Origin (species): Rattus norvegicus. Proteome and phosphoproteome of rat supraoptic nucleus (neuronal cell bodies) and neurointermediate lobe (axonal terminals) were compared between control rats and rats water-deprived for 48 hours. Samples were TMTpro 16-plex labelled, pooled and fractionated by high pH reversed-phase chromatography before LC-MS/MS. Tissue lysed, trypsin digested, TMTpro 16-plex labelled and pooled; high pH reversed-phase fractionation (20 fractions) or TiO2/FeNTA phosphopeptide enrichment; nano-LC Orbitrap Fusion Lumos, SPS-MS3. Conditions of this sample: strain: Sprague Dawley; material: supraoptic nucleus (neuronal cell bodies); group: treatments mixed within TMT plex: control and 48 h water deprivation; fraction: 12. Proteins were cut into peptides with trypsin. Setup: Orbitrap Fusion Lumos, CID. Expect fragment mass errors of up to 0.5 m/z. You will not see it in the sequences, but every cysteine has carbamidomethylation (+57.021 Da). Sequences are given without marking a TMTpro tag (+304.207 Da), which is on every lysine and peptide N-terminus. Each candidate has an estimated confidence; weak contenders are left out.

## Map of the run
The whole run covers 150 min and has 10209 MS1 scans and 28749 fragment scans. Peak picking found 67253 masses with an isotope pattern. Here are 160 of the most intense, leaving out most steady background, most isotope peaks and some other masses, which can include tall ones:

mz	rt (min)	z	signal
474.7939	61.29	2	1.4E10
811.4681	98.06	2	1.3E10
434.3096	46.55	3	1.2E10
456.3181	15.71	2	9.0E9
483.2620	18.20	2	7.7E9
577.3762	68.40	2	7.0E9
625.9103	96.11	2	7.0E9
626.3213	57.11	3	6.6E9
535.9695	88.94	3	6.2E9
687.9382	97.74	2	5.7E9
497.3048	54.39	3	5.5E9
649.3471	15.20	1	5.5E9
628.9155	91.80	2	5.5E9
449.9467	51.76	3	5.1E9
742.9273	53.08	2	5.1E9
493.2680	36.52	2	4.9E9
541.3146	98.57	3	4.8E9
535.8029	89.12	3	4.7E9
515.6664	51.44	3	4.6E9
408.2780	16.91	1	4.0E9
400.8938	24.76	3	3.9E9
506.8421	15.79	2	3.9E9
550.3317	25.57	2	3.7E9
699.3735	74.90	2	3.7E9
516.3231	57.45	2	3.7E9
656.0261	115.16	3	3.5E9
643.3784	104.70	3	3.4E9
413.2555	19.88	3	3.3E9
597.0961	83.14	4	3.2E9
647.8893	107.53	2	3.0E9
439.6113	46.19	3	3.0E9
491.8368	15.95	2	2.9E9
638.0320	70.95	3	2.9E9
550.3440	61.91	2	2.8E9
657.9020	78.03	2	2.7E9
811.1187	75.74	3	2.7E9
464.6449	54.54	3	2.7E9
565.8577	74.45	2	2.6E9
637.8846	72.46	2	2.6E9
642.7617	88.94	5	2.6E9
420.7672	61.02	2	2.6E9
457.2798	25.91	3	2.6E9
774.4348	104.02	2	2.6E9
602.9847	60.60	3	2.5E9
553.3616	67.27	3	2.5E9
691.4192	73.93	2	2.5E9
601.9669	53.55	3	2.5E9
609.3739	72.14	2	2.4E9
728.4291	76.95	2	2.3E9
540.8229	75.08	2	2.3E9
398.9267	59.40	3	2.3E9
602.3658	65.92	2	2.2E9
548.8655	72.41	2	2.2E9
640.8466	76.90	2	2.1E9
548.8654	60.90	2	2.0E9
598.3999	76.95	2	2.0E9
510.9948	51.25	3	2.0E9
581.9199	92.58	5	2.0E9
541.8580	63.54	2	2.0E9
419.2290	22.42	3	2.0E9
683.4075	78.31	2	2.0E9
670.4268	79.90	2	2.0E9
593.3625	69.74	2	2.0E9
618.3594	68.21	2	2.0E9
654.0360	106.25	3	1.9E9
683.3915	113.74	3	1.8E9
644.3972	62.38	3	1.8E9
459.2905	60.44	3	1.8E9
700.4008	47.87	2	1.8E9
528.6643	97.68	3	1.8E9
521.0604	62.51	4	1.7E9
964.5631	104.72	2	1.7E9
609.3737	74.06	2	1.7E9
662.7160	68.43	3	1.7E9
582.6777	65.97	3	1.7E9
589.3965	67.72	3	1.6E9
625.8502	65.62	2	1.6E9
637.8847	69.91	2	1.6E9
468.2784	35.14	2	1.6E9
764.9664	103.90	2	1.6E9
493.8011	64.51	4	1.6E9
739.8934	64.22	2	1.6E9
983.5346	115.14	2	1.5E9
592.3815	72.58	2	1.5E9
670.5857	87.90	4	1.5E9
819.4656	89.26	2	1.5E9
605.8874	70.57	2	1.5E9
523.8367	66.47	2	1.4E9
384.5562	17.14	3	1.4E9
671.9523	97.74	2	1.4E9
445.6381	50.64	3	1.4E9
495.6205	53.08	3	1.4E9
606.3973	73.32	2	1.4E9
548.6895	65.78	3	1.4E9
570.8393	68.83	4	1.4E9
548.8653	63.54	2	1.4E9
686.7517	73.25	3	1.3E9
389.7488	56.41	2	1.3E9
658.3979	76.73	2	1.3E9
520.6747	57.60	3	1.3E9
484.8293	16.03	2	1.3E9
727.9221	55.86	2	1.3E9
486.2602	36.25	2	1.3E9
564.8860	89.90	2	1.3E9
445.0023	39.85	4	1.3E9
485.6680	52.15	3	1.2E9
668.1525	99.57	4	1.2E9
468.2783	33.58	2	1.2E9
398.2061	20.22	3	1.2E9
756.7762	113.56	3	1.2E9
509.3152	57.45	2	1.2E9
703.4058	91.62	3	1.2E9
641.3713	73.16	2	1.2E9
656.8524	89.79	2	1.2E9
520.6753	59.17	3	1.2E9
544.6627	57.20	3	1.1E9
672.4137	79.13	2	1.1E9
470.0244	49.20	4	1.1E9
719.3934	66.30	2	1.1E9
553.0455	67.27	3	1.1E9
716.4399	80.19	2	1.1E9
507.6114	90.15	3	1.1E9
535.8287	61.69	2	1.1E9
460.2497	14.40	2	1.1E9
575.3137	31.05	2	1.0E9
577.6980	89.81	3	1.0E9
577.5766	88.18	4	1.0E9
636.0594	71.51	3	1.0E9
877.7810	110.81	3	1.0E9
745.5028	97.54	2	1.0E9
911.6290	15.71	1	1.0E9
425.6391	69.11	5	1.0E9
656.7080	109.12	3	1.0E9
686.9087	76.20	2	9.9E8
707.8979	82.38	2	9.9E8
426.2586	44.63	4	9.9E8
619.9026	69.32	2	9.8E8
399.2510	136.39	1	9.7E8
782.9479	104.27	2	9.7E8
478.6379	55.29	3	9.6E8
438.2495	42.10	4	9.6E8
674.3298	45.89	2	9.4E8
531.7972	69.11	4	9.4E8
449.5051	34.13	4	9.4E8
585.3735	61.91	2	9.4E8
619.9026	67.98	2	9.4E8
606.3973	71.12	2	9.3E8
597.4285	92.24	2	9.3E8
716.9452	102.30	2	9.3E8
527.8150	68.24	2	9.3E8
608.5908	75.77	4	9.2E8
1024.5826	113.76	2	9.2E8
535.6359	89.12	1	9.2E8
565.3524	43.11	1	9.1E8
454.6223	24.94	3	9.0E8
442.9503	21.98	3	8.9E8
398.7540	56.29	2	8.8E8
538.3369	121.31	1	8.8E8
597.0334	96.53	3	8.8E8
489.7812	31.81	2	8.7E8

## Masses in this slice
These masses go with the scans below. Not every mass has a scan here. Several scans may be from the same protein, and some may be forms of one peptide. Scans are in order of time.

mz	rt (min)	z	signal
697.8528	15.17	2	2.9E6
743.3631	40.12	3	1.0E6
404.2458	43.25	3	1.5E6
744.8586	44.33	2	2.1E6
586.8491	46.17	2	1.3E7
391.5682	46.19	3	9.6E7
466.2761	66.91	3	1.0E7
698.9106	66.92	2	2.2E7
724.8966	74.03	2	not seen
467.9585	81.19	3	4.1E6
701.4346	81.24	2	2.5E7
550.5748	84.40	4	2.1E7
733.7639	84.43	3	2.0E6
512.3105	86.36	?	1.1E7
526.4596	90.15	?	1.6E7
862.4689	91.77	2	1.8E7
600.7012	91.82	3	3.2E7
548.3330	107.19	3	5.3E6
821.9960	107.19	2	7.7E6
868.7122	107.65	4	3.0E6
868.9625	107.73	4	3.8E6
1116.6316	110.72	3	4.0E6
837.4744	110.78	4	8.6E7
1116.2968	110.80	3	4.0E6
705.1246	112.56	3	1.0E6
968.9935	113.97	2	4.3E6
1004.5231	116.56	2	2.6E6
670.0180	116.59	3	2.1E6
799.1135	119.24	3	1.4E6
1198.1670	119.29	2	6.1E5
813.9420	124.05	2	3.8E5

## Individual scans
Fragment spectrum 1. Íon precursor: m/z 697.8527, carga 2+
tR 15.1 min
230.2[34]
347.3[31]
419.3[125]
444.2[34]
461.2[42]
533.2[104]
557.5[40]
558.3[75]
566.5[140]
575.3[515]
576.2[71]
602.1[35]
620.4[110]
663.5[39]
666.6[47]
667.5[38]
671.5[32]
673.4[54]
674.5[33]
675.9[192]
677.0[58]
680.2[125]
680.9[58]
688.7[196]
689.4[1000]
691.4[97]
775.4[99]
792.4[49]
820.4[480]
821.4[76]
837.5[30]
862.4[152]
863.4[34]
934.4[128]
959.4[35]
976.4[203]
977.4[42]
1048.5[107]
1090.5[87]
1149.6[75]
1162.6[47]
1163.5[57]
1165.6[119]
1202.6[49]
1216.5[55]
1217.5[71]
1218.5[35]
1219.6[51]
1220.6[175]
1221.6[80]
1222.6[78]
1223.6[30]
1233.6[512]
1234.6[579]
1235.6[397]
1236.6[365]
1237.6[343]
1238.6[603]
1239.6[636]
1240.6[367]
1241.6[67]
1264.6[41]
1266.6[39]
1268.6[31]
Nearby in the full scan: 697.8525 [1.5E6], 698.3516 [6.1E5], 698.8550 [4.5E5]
Peak identities:
y(3)	347.3
b(1)	419.3
y(4)-NH3	444.2
y(4)	461.2
b(2)	533.2
y(5)-NH3	558.3
y(5)	575.3
y(5) 13C	576.2
b(3)	620.4
a(4)	663.5
b(4)-H2O	673.4
precursor-H2O^2+	688.7
b(4)	691.4
y(7)	775.4
b(5)	820.4
b(5) 13C	821.4
y(8)	862.4
y(8) 13C	863.4
b(6)	934.4
y(9)-NH3	959.4
y(9)	976.4
y(9) 13C	977.4
b(7)	1048.5
b(8)	1149.6
b(9)-H2O	1202.6
b(9)	1220.6
b(9) 13C	1221.6
Sequence: NNSAENNTAR
How sure: 99%
Source protein: Immunoglobulin-binding protein 1 (Igbp1, O08836)

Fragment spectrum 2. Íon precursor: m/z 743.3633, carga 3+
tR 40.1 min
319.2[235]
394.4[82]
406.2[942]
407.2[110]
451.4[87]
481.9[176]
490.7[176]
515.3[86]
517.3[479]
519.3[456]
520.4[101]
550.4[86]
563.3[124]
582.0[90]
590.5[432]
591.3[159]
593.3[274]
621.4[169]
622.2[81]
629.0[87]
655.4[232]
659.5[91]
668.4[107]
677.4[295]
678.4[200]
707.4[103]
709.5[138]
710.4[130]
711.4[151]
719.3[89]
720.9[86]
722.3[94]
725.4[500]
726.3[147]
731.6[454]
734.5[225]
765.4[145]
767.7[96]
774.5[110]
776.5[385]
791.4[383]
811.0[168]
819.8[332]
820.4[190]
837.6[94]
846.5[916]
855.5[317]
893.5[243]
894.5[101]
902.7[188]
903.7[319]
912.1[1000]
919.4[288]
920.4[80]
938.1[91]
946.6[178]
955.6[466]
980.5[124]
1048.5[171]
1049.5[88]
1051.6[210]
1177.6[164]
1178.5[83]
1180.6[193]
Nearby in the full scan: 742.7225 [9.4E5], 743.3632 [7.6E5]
Peak identities:
y(3)	319.2
y(4)	406.2
y(4) 13C	407.2
y(5)	519.3
y(5) 13C	520.4
b(3)	550.4
b(10)-H2O^2+	582.0
y(6)	590.5
y(6) 13C	591.3
b(4)	621.4
b(4) 13C	622.2
b(11)^2+	655.4
y(13)^2+	668.4
y(7)	677.4
b(12)^2+	719.3
b(6)	765.4
b(13)^2+	776.5
y(8)	791.4
b(14)-H2O^2+	811.0
b(14)^2+	819.8
b(15)-H2O^2+	846.5
b(15)^2+	855.5
b(7)	893.5
b(7) 13C	894.5
b(16)^2+	912.1
y(9)	919.4
y(9) 13C	920.4
b(17)-H2O^2+	946.6
b(17)^2+	955.6
b(8)	980.5
y(10)	1048.5
y(10) 13C	1049.5
b(9)	1051.6
y(11)	1177.6
y(11) 13C	1178.5
b(10)	1180.6
Sequence: GSTAGSQSAEEQNSALSGSR
How sure: 99%
Source protein: Deoxynucleotidyltransferase, terminal, interacting protein 2 (Dnttip2, D3ZHM7)

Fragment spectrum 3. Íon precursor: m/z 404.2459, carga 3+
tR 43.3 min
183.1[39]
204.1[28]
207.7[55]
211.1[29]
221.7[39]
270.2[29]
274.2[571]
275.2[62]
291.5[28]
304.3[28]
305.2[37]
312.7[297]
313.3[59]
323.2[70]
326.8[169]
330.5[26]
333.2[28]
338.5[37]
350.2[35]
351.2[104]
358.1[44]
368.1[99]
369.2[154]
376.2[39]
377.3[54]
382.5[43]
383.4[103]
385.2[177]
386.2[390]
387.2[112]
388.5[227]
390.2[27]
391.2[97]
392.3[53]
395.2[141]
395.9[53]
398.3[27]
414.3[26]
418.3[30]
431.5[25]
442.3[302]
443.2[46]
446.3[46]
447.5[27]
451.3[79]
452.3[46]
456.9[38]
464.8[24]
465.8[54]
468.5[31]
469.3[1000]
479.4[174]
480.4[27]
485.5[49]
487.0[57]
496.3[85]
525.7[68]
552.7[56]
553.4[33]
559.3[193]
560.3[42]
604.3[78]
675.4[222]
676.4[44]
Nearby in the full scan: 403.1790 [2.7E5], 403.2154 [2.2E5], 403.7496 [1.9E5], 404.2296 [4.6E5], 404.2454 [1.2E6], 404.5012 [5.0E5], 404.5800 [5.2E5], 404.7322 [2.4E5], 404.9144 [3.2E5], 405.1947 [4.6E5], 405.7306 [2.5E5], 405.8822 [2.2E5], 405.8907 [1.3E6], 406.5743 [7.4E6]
Peak identities:
y(2)	274.2
b(3)^2+	326.8
b(4)^2+	383.4
y(7)^2+	385.2
a(1)	414.3
b(1)	442.3
b(1) 13C	443.2
y(4)	446.3
b(6)^2+	469.3
y(5)	559.3
y(5) 13C	560.3
Sequence: HPIIGDVR
How sure: 90%
Source protein: 5-phosphohydroxy-L-lysine phospho-lyase (Phykpl, A0A8J8XD81)

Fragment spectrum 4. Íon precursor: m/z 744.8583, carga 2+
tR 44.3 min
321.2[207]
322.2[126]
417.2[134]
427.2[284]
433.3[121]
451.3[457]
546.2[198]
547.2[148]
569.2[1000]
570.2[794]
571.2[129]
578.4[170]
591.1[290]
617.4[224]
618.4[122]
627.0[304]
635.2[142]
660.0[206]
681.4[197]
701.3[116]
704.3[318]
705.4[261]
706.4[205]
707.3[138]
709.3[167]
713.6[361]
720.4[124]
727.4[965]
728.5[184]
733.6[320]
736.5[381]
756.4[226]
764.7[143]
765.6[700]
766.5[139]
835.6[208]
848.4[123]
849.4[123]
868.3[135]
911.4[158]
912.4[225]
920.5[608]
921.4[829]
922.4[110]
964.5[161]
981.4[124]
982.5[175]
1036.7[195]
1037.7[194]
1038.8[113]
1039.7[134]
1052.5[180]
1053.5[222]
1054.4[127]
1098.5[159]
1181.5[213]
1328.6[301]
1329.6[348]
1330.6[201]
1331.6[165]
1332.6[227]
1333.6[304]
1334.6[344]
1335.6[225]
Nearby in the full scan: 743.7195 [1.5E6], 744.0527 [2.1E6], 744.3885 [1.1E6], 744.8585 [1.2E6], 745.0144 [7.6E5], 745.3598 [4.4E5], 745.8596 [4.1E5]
Peak identities:
y(2)-NH3	321.2
y(4)	569.2
b(3)	578.4
b(4)-H2O	617.4
b(4)	635.2
y(8)	911.4
b(7)	920.5
Sequence: SGEGAVDACYR
How sure: 30%
Source protein: Kelch-like family member 26 (Klhl26, A0ABK0LIM8), if the peptide is right

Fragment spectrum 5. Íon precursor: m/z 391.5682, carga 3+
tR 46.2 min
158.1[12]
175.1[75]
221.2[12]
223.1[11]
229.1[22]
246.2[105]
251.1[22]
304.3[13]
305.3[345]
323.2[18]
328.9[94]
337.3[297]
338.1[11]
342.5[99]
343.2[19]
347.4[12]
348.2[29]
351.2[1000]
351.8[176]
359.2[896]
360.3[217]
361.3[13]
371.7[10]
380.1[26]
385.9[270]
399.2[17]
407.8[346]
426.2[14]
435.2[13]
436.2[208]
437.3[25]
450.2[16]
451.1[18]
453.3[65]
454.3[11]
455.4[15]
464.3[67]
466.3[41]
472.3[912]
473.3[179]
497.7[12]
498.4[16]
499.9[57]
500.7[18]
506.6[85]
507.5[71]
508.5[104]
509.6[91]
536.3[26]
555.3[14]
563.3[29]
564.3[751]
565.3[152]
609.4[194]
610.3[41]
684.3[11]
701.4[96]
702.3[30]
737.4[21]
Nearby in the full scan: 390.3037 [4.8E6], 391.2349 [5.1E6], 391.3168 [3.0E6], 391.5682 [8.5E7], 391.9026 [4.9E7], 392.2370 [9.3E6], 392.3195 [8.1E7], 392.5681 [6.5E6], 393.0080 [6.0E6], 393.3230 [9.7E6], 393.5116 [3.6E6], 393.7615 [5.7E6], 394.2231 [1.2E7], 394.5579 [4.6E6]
Peak identities:
y(1)	175.1
y(2)-NH3	229.1
y(2)	246.2
y(5)^2+	305.3
b(3)^2+	351.2
y(3)	359.2
y(3) 13C	360.3
precursor-H2O^3+	385.9
b(4)^2+	407.8
b(1)	436.2
b(1) 13C	437.3
b(5)^2+	464.3
y(4)	472.3
y(4) 13C	473.3
b(6)^2+	499.9
a(2)	536.3
b(2)	564.3
b(2) 13C	565.3
y(5)	609.4
y(5) 13C	610.3
b(3)	701.4
b(3) 13C	702.3
y(6)	737.4
Sequence: MQHLIAR
How sure: 99%
Source protein: Pyruvate kinase PKM (Pkm, P11980)

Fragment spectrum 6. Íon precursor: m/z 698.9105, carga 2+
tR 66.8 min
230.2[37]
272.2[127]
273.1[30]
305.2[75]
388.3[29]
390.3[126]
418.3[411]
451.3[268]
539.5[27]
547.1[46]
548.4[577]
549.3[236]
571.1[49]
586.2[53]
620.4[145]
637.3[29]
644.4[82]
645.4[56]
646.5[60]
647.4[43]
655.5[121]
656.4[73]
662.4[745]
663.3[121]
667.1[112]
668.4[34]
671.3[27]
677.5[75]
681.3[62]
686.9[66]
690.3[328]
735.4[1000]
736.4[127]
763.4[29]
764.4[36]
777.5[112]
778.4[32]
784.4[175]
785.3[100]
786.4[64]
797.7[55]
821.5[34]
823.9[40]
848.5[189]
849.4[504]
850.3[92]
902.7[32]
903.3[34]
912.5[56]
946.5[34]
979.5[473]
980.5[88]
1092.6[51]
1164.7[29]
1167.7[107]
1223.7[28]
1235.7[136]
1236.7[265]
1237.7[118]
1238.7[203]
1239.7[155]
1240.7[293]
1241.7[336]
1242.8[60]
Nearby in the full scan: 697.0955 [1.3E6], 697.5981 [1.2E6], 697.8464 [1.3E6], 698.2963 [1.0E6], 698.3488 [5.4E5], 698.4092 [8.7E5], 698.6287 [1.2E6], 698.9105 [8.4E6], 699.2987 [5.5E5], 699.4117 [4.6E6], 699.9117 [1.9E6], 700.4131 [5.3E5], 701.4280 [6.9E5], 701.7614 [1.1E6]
Peak identities:
a(1)	390.3
b(1)	418.3
y(1)	451.3
y(2)	548.4
b(2)	549.3
b(3)	620.4
y(3)-H2O	644.4
y(3)	662.4
y(3) 13C	663.3
precursor-H2O^2+	690.3
b(4)	735.4
b(4) 13C	736.4
y(4)	777.5
y(4) 13C	778.4
a(5)	821.5
y(5)	848.5
b(5)	849.4
b(5) 13C	850.3
b(6)	946.5
y(6)	979.5
y(6) 13C	980.5
Sequence: IMADNPK
How sure: 99%
Source protein: Enoyl-CoA delta isomerase 1, mitochondrial (Eci1, A0A8I6AJI3)

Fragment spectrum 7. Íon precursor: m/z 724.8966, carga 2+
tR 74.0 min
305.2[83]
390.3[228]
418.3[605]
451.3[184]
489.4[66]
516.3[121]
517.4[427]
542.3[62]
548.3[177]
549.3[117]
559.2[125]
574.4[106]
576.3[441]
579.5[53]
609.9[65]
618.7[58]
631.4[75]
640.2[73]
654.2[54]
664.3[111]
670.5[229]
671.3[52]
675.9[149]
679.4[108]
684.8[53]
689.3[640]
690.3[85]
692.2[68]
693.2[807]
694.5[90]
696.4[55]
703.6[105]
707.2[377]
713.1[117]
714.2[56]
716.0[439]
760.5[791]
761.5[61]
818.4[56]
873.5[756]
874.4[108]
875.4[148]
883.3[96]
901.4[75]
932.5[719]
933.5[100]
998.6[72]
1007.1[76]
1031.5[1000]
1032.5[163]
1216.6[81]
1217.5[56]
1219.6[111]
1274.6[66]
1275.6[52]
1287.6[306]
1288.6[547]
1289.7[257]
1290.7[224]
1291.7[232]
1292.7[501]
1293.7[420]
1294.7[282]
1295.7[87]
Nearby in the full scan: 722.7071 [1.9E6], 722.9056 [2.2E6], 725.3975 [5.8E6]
Peak identities:
a(1)	390.3
b(1)	418.3
a(2)	489.4
y(10)^2+	516.3
b(2)	517.4
y(5)-NH3	559.2
b(3)	574.4
y(5)	576.3
b(4)	631.4
y(6)	689.3
y(6) 13C	690.3
precursor-H2O^2+	716.0
b(5)	760.5
b(5) 13C	761.5
y(7)	818.4
b(6)	873.5
b(6) 13C	874.4
y(8)	875.4
y(9)	932.5
y(9) 13C	933.5
y(10)	1031.5
y(10) 13C	1032.5
b(10)	1274.6
b(10) 13C	1275.6
Sequence: LVGGEIPCSGR
How sure: 99%
Source protein: Scavenger receptor cysteine-rich type 1 protein M130 (Cd163, A0A0G2JVY2)

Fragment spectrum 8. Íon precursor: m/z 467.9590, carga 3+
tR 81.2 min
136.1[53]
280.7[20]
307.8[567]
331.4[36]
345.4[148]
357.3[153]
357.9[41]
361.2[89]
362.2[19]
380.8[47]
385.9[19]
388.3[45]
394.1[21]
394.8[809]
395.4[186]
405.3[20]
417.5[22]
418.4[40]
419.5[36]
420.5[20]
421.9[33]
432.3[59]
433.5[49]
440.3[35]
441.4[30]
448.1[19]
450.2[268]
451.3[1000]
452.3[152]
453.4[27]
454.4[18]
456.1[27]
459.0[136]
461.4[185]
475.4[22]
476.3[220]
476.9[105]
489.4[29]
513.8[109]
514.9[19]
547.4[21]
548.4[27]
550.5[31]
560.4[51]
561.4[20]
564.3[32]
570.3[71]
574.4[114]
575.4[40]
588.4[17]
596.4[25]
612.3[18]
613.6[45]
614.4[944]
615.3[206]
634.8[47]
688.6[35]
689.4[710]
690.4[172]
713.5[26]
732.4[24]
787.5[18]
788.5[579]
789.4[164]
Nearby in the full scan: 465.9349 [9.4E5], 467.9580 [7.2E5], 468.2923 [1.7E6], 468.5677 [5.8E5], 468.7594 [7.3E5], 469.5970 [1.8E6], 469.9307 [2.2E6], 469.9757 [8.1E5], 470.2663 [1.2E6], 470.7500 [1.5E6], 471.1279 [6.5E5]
Peak identities:
immonium Y	136.1
y(2)^2+	307.8
b(4)^2+	345.4
y(3)^2+	357.3
b(5)^2+	394.8
b(1)	418.4
y(4)^2+	421.9
y(1)	451.3
y(1) 13C	452.3
a(2)	461.4
b(6)^2+	476.3
b(2)	489.4
b(3)	560.4
b(3) 13C	561.4
y(2)-H2O	596.4
y(2)	614.4
y(2) 13C	615.3
b(4)	689.4
b(4) 13C	690.4
y(3)	713.5
b(5)	788.5
b(5) 13C	789.4
Sequence: LAAEVYK
How sure: 99%
Source protein: Afadin (Afdn, O35889)

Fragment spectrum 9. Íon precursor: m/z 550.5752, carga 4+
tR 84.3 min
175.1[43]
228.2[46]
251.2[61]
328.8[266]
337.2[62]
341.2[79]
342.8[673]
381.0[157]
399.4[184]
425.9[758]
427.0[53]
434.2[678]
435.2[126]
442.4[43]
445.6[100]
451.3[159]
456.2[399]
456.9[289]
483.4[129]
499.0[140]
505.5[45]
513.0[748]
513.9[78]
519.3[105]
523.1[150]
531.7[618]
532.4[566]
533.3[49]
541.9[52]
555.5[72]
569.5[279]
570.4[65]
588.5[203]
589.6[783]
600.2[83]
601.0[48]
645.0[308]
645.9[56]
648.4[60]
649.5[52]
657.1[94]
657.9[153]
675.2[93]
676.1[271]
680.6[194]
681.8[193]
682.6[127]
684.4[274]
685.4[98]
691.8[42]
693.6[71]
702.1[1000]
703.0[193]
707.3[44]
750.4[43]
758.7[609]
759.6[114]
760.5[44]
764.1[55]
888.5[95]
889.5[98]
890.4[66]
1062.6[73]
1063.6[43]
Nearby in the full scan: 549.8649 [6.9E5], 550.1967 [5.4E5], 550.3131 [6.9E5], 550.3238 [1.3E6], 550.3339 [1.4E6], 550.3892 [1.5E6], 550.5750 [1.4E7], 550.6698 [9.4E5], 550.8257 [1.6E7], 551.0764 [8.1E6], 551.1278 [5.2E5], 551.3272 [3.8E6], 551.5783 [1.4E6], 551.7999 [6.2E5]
Peak identities:
y(1)	175.1
b(3)^2+	342.8
b(4)^2+	399.4
y(4)^2+	425.9
b(1)	434.2
b(1) 13C	435.2
b(5)^2+	456.2
y(5)^2+	483.4
b(6)^2+	513.0
a(2)	519.3
y(6)^2+	531.7
b(7)^2+	569.5
y(7)^2+	588.5
y(12)^3+	589.6
y(8)^2+	645.0
b(9)^2+	675.2
b(3)	684.4
b(3) 13C	685.4
y(9)^2+	702.1
y(10)^2+	758.7
y(6)	1062.6
y(6) 13C	1063.6
Sequence: ELHINLIPN[Deamidated]KQDR
How sure: 95%
Source protein: Heat shock protein HSP 90-alpha (Hsp90aa1, P82995)

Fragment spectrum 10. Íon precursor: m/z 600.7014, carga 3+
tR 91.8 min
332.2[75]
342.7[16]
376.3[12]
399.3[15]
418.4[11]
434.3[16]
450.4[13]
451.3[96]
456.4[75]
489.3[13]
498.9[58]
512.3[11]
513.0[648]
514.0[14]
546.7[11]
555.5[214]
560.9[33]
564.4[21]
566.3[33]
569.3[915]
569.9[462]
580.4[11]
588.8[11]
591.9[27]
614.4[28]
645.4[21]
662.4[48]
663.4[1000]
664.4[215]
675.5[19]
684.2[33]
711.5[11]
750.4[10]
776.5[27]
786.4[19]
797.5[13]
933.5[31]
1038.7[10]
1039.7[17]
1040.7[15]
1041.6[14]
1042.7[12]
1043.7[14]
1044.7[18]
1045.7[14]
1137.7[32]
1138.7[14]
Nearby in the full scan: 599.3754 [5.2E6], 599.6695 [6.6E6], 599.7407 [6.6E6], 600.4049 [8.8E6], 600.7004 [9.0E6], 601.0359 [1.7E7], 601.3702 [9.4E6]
Relative to scan 9, this peptide measures about 399.19 Da lighter. Shared peaks include that scan's b(6)^2+ and b(7)^2+. Moved by the same mass, divided by the ion's charge: that scan's y(6) to 663.4 (y(3) here), y(6)^2+ to 332.2 (y(3)^2+ here).
Peak identities:
y(3)^2+	332.2
y(1)	451.3
b(6)^2+	513.0
y(2)	566.3
b(7)^2+	569.3
y(3)-H2O	645.4
y(3)	663.4
y(3) 13C	664.4
y(9)^2+	684.2
y(4)	776.5
b(7)	1137.7
b(7) 13C	1138.7
Sequence: ELHINLIPN[Deamidated]K
How sure: 99%
Source protein: Heat shock protein HSP 90-alpha (Hsp90aa1, P82995)

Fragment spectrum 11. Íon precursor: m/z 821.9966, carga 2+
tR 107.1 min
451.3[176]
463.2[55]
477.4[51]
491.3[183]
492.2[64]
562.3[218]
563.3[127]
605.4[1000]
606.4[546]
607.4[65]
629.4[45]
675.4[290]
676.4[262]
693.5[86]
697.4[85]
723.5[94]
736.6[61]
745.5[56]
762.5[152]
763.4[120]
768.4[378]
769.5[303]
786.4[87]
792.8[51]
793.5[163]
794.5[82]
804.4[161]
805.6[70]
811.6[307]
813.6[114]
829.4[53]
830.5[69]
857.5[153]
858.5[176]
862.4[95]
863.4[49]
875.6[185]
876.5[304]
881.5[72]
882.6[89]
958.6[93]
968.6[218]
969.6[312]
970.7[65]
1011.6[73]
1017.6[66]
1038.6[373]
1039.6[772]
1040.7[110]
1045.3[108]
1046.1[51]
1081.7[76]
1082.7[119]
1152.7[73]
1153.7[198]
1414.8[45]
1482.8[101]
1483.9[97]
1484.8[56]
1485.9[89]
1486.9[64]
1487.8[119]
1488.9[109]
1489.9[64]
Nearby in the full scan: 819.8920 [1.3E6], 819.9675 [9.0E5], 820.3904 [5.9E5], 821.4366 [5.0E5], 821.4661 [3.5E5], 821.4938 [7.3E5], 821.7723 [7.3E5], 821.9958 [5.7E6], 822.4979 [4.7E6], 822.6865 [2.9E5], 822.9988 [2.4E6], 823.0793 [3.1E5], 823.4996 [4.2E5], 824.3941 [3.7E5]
Peak identities:
y(1)	451.3
a(1)	463.2
b(1)	491.3
b(1) 13C	492.2
b(2)	562.3
y(3)	605.4
b(3)	675.4
b(4)	762.5
y(4)	768.4
b(5)-H2O	857.5
b(5)	875.6
y(5)	881.5
y(6)	968.6
b(6)	1038.6
y(7)	1081.7
y(8)	1152.7
Sequence: WAISLYPGK
How sure: 99%
Source protein: Protein O-linked-mannose beta-1,4-N-acetylglucosaminyltransferase 2 (Pomgnt2, Q5NDF0)

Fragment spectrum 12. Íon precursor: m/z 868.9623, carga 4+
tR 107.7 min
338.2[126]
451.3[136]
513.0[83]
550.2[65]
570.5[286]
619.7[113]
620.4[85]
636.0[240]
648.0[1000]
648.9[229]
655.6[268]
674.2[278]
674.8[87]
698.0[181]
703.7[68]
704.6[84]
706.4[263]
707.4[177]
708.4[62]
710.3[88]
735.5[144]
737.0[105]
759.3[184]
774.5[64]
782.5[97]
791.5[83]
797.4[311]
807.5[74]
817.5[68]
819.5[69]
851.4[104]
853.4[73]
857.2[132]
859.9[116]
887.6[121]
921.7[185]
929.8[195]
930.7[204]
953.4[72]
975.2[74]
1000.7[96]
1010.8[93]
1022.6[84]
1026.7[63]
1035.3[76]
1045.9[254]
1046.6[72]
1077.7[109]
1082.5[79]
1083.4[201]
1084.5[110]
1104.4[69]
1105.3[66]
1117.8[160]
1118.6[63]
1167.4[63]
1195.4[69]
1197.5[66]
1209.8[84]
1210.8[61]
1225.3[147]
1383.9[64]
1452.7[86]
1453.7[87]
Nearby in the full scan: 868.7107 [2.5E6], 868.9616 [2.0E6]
Peak identities:
y(2)	338.2
b(6)^2+	513.0
y(4)	550.2
b(7)^2+	570.5
b(8)^2+	619.7
b(9)^2+	655.6
b(12)^3+	674.2
b(13)^3+	698.0
y(5)	710.3
b(10)^2+	737.0
b(15)^3+	759.3
b(4)	774.5
b(16)^3+	797.4
b(5)	887.6
b(19)^3+	921.7
b(11)^2+	953.4
y(14)^2+	1000.7
b(12)^2+	1010.8
b(13)^2+	1046.6
y(15)^2+	1082.5
y(8)	1083.4
y(8) 13C	1084.5
y(16)^2+	1117.8
y(17)^2+	1167.4
b(16)^2+	1195.4
y(9)	1197.5
y(12)	1452.7
Sequence: IIENLHDVAYKN[Deamidated]ALANPLYCPDYR picked at isotope +1
How sure: 85%
Source protein: Cytochrome b-c1 complex subunit 2, mitochondrial (Uqcrc2, P32551)

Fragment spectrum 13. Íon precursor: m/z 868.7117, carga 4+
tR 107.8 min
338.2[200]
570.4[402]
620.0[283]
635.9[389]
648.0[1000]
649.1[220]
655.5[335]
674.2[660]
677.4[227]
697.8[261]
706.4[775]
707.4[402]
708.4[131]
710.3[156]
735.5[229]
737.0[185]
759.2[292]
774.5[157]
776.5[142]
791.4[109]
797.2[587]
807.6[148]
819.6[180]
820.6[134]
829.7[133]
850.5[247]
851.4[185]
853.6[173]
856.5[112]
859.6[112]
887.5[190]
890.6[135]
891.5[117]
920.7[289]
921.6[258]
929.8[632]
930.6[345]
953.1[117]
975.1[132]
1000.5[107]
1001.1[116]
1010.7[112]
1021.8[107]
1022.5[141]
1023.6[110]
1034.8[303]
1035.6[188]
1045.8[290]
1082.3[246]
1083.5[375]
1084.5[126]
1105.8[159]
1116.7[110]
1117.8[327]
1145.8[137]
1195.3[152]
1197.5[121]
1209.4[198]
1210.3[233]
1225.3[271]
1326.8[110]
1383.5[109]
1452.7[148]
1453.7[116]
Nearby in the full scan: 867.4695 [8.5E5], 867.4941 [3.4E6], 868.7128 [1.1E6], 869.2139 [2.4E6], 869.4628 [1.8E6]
Peak identities:
y(2)	338.2
b(7)^2+	570.4
b(8)^2+	620.0
b(9)^2+	655.5
b(12)^3+	674.2
y(5)	710.3
b(10)^2+	737.0
b(15)^3+	759.2
b(4)	774.5
b(16)^3+	797.2
b(17)^3+	829.7
a(5)	859.6
b(5)	887.5
b(11)^2+	953.1
y(14)^2+	1000.5
b(12)^2+	1010.7
b(22)^3+ or b(13)^2+	1045.8
y(15)^2+	1082.3
y(8)	1083.5
y(8) 13C	1084.5
y(16)^2+	1117.8
b(16)^2+	1195.3
y(9)	1197.5
y(12)	1452.7
y(12) 13C	1453.7
Sequence: IIENLHDVAYKN[Deamidated]ALANPLYCPDYR
How sure: 90%
Could also be: IIENLHDVAYKNALAN[Deamidated]PLYCPDYR, probability 5%
Source protein: Cytochrome b-c1 complex subunit 2, mitochondrial (Uqcrc2, P32551)

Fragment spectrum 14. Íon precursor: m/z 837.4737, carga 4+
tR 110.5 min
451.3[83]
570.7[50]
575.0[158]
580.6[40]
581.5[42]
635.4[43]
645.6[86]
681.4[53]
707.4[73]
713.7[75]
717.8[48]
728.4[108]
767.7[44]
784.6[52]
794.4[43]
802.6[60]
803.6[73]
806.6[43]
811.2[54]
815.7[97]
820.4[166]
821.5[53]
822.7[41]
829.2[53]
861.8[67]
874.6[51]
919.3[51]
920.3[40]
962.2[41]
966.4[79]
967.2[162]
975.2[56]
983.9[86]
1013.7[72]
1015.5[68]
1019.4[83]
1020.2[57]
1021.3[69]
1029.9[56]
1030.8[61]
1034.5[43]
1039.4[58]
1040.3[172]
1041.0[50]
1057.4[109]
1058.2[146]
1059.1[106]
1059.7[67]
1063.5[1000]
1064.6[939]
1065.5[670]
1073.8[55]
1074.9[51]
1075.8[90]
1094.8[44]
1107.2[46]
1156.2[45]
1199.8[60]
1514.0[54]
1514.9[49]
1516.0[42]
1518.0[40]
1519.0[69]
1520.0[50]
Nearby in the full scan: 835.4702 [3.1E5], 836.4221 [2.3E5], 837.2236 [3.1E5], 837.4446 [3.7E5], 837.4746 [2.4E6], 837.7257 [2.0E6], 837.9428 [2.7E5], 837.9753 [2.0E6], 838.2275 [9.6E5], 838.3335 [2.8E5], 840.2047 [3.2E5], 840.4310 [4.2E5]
Peak identities:
y(1)	451.3
y(5)^2+	645.6
b(3)	707.4
b(4)	820.4
b(4) 13C	821.5
y(8)^2+	983.9
y(9)^2+	1019.4
y(10)^2+	1075.8
Sequence: CLELFTELAEDKENYKK
How sure: 99%
Source protein: Heat shock protein HSP 90-alpha (Hsp90aa1, P82995)

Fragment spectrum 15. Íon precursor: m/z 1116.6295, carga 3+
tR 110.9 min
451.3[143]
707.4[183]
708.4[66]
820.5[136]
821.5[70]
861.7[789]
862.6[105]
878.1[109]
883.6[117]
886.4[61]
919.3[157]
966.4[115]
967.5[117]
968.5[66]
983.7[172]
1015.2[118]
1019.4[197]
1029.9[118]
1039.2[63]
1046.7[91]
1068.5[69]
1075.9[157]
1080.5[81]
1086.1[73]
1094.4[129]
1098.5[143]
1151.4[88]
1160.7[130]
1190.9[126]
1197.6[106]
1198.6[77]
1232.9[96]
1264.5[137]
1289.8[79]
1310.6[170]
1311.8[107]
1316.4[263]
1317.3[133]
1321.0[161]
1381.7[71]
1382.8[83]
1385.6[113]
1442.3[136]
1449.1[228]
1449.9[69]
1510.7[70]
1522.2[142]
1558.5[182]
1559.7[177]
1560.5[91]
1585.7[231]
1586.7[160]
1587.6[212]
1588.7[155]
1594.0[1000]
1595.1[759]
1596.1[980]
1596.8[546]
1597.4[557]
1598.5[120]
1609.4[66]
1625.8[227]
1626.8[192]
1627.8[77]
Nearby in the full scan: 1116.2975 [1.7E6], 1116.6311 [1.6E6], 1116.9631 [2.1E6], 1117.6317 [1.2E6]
Peak identities:
y(1)	451.3
b(3)	707.4
b(3) 13C	708.4
b(4)	820.5
b(4) 13C	821.5
y(6)^2+	861.7
y(2)	883.6
y(7)^2+	919.3
b(16)^3+	966.4
b(5)	967.5
b(5) 13C	968.5
y(8)^2+	983.7
y(9)^2+	1019.4
b(12)^2+	1029.9
y(3)	1046.7
b(6)	1068.5
y(10)^2+	1075.9
b(13)^2+	1094.4
b(14)^2+	1151.4
y(4)	1160.7
y(12)^2+	1190.9
b(7)	1197.6
b(7) 13C	1198.6
b(15)^2+	1232.9
y(13)^2+	1264.5
y(5)	1289.8
b(8)	1310.6
b(8) 13C	1311.8
y(14)^2+	1321.0
b(9)	1381.7
y(15)^2+	1385.6
y(16)^2+	1442.3
b(16)^2+	1449.1
b(10)	1510.7
b(11)	1625.8
b(11) 13C	1626.8
Sequence: CLELFTELAEDKENYKK picked at isotope +1
How sure: 99%
Source protein: Heat shock protein HSP 90-alpha (Hsp90aa1, P82995)

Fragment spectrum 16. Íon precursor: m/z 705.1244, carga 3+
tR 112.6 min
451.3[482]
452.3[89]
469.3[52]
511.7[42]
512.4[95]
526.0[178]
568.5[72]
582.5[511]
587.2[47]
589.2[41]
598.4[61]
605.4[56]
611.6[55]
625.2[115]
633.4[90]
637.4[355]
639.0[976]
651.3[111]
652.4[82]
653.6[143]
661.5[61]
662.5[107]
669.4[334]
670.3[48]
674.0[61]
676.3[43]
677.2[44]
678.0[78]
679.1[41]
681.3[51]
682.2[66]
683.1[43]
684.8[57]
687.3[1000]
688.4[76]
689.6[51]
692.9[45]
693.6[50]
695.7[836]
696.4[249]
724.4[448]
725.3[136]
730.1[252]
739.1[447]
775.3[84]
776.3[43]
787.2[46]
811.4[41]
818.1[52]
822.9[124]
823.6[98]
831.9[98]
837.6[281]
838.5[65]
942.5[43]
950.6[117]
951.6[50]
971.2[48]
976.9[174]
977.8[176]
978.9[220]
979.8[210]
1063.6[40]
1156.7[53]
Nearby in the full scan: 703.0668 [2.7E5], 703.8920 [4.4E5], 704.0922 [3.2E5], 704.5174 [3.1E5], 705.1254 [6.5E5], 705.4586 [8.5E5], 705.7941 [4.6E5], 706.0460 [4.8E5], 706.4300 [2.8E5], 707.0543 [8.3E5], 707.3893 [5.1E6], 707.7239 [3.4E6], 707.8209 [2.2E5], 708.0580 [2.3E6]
Peak identities:
y(1)	451.3
y(1) 13C	452.3
b(3)^2+	469.3
b(4)^2+	526.0
b(5)^2+	582.5
y(2)	637.4
b(6)^2+	639.0
b(7)^2+	695.7
y(3)	724.4
y(3) 13C	725.3
b(8)-H2O^2+	730.1
b(8)^2+	739.1
b(9)^2+	831.9
y(4)	837.6
y(5)	950.6
y(5) 13C	951.6
y(6)	1063.6
Sequence: KEALLLLSWK
How sure: 99%
Source protein: dipeptidyl-peptidase IV (Dpp9, A0A8I6GBE0)

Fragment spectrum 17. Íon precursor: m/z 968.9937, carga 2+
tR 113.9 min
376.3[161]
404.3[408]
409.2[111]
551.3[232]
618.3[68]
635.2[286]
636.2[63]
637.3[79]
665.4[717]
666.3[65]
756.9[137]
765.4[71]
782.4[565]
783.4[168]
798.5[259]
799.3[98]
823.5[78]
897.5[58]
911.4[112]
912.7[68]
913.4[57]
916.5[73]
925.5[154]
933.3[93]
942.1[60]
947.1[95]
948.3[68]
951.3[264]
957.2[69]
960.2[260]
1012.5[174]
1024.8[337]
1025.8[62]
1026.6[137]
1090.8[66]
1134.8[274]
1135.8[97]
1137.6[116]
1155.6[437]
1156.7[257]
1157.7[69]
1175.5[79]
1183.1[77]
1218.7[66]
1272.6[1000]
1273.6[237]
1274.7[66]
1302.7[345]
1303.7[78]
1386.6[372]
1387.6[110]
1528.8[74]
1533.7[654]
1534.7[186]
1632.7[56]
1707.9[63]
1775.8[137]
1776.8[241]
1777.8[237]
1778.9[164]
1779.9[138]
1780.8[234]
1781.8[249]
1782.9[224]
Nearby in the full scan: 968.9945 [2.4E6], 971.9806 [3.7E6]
Peak identities:
a(1)	376.3
b(1)	404.3
y(3)	409.2
b(2)	551.3
y(5)-NH3	618.3
y(5)	635.2
y(5) 13C	636.2
b(3)	665.4
b(3) 13C	666.3
y(6)-NH3	765.4
y(6)	782.4
y(6) 13C	783.4
a(5)	897.5
y(7)	911.4
b(5)	925.5
precursor-H2O^2+	960.2
y(8)	1012.5
b(6)	1026.6
b(7)-H2O	1137.6
b(7)	1155.6
b(7) 13C	1156.7
y(9)	1175.5
y(10)	1272.6
y(10) 13C	1273.6
b(8)	1302.7
b(8) 13C	1303.7
y(11)	1386.6
y(11) 13C	1387.6
b(10)	1528.8
y(12)	1533.7
y(12) 13C	1534.7
Sequence: VFNPYTEFPEFSR
How sure: 99%
Source protein: EF-hand domain family, member D1 (Efhd1, D4A9T5)

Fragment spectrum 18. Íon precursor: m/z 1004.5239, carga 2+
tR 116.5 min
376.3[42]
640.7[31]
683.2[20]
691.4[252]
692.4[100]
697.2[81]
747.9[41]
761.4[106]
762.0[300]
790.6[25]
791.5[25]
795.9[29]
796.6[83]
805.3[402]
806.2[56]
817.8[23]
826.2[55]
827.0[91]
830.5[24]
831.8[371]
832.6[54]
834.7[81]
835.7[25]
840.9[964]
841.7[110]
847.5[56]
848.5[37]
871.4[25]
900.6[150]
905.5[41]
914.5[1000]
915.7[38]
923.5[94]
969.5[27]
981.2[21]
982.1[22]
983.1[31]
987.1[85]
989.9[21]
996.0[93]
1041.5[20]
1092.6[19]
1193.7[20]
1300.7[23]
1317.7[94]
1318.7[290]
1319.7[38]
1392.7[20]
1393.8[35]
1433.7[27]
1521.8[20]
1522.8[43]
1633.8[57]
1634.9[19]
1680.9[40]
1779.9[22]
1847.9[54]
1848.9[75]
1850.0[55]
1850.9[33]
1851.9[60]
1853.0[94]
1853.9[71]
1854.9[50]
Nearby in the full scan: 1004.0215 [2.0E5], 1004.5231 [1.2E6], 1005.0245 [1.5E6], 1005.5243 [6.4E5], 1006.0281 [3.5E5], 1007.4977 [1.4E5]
Peak identities:
b(1)	376.3
b(4)	691.4
b(4) 13C	692.4
b(10)^2+	697.2
b(11)^2+	761.4
b(12)^2+	805.3
b(5)-NH3	830.5
b(13)^2+	840.9
b(5)	847.5
b(5) 13C	848.5
y(11)-NH3	1300.7
y(11)	1317.7
b(10)	1392.7
b(11)	1521.8
Sequence: ASLDRPFTSLESAFY
How sure: 99%
Source protein: Dolichyl-diphosphooligosaccharide--protein glycosyltransferase subunit 2 (Rpn2, P25235)

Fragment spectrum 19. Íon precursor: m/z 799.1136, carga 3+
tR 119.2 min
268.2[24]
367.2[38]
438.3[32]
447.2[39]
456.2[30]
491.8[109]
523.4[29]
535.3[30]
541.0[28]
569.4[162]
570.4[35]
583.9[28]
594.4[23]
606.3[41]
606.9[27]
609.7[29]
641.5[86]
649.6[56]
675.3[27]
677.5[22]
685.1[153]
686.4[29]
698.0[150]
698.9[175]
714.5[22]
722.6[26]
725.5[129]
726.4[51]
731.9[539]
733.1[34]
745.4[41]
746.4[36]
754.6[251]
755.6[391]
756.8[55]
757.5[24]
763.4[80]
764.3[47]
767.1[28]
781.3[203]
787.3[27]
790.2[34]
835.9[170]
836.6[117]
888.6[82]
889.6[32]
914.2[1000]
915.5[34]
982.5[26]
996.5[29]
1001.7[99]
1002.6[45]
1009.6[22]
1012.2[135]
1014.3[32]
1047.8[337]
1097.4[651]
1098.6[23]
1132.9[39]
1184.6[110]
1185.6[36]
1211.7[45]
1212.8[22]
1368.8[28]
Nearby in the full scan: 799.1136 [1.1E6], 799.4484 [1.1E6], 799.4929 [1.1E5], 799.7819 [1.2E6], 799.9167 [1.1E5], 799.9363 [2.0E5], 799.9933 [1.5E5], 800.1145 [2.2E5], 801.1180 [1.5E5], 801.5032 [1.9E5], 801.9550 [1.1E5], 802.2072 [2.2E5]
Peak identities:
b(2)	447.2
b(7)^2+	491.8
y(6)	569.4
y(6) 13C	570.4
y(11)^2+	606.3
b(10)^2+	641.5
b(4)	677.5
b(11)^2+	698.0
y(7)	725.5
y(7) 13C	726.4
b(12)^2+	754.6
b(13)^2+	835.9
y(8)	888.6
y(8) 13C	889.6
b(14)^2+	914.2
y(17)-H2O^2+	915.5
b(7)	982.5
y(9)	1001.7
y(9) 13C	1002.6
b(16)^2+	1012.2
b(17)^2+	1047.8
b(18)^2+	1097.4
b(19)^2+	1132.9
b(9)	1184.6
b(9) 13C	1185.6
y(11)	1211.7
y(11) 13C	1212.8
Sequence: AATESFASDPILYRPVAVAL
How sure: 99%
Source protein: Pyruvate kinase PKM (Pkm, P11980)

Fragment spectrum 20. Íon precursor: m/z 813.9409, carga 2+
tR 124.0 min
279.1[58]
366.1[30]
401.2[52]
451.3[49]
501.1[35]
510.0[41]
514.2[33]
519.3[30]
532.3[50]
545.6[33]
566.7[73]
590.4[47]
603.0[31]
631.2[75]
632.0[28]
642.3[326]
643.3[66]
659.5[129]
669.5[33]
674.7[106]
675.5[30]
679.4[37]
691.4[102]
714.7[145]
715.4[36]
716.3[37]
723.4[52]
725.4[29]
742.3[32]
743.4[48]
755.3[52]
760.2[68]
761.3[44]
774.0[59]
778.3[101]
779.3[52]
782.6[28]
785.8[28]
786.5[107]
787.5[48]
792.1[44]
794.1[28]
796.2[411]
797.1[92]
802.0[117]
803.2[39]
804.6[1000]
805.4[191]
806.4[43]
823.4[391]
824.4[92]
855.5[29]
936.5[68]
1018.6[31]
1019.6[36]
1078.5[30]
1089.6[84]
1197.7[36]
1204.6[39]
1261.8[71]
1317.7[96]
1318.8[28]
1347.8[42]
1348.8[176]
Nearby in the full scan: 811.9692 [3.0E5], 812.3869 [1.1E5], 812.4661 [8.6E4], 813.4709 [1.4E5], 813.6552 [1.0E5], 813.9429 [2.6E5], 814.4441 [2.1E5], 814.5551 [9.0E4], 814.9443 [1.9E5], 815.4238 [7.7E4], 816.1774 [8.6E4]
Peak identities:
b(2)	519.3
b(3)	590.4
b(4)	691.4
b(5)-H2O	786.5
b(5)	804.6
b(5) 13C	805.4
y(7)	823.4
y(7) 13C	824.4
y(8)	936.5
b(8)	1089.6
b(10)	1317.7
b(10) 13C	1318.8
Sequence: TLATLPGMDLQY
How sure: 99%
Source protein: Protein O-linked-mannose beta-1,4-N-acetylglucosaminyltransferase 2 (Pomgnt2, Q5NDF0)

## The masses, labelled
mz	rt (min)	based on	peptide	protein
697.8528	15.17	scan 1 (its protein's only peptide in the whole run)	NNSAENNTAR	Igbp1 (rests on one peptide)
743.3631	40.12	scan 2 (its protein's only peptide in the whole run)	GSTAGSQSAEEQNSALSGSR	Dnttip2 (rests on one peptide)
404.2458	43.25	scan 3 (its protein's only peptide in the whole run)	HPIIGDVR	Phykpl (rests on one peptide)
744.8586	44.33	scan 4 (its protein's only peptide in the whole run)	SGEGAVDACYR (only a guess)	Klhl26, if the peptide is right (rests on one peptide)
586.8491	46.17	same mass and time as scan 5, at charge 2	MQHLIAR	Pkm
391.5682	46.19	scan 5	MQHLIAR	Pkm
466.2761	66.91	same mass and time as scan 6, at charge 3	IMADNPK	Eci1
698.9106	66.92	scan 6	IMADNPK	Eci1
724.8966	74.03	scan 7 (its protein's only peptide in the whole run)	LVGGEIPCSGR	Cd163 (rests on one peptide)
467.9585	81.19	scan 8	LAAEVYK	Afdn
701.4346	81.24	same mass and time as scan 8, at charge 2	LAAEVYK	Afdn
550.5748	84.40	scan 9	ELHINLIPN[Deamidated]KQDR	Hsp90aa1
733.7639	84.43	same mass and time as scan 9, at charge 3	ELHINLIPN[Deamidated]KQDR	Hsp90aa1
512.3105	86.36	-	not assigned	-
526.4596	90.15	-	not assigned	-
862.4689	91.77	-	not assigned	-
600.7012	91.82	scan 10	ELHINLIPN[Deamidated]K	Hsp90aa1
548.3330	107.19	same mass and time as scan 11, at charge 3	WAISLYPGK	Pomgnt2
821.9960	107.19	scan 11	WAISLYPGK	Pomgnt2
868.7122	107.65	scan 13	IIENLHDVAYKN[Deamidated]ALANPLYCPDYR (site uncertain)	Uqcrc2
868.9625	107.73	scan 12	IIENLHDVAYKN[Deamidated]ALANPLYCPDYR picked at isotope +1	Uqcrc2
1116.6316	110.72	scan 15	CLELFTELAEDKENYKK picked at isotope +1	Hsp90aa1
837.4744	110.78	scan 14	CLELFTELAEDKENYKK	Hsp90aa1
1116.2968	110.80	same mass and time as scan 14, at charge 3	CLELFTELAEDKENYKK	Hsp90aa1
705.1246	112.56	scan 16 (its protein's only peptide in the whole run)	KEALLLLSWK	Dpp9 (rests on one peptide)
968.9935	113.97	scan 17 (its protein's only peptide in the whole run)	VFNPYTEFPEFSR	Efhd1 (rests on one peptide)
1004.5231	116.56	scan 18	ASLDRPFTSLESAFY	Rpn2
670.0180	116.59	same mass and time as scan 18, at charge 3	ASLDRPFTSLESAFY	Rpn2
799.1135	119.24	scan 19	AATESFASDPILYRPVAVAL	Pkm
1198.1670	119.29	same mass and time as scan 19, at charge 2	AATESFASDPILYRPVAVAL	Pkm
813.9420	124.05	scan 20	TLATLPGMDLQY	Pomgnt2

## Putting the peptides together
- Scans 5 and 19: 2 peptides of Pyruvate kinase PKM (Pkm, P11980). These scans cover residues 93-112 and 377-383 of its 531 residues.
- Scans 9, 10, 14 and 15: 3 peptides of Heat shock protein HSP 90-alpha (Hsp90aa1, P82995). These scans cover residues 75-87 and 421-437 of its 733 residues.
- Scans 11 and 20: 2 peptides of Protein O-linked-mannose beta-1,4-N-acetylglucosaminyltransferase 2 (Pomgnt2, Q5NDF0). These scans cover residues 379-390 and 476-484 of its 580 residues.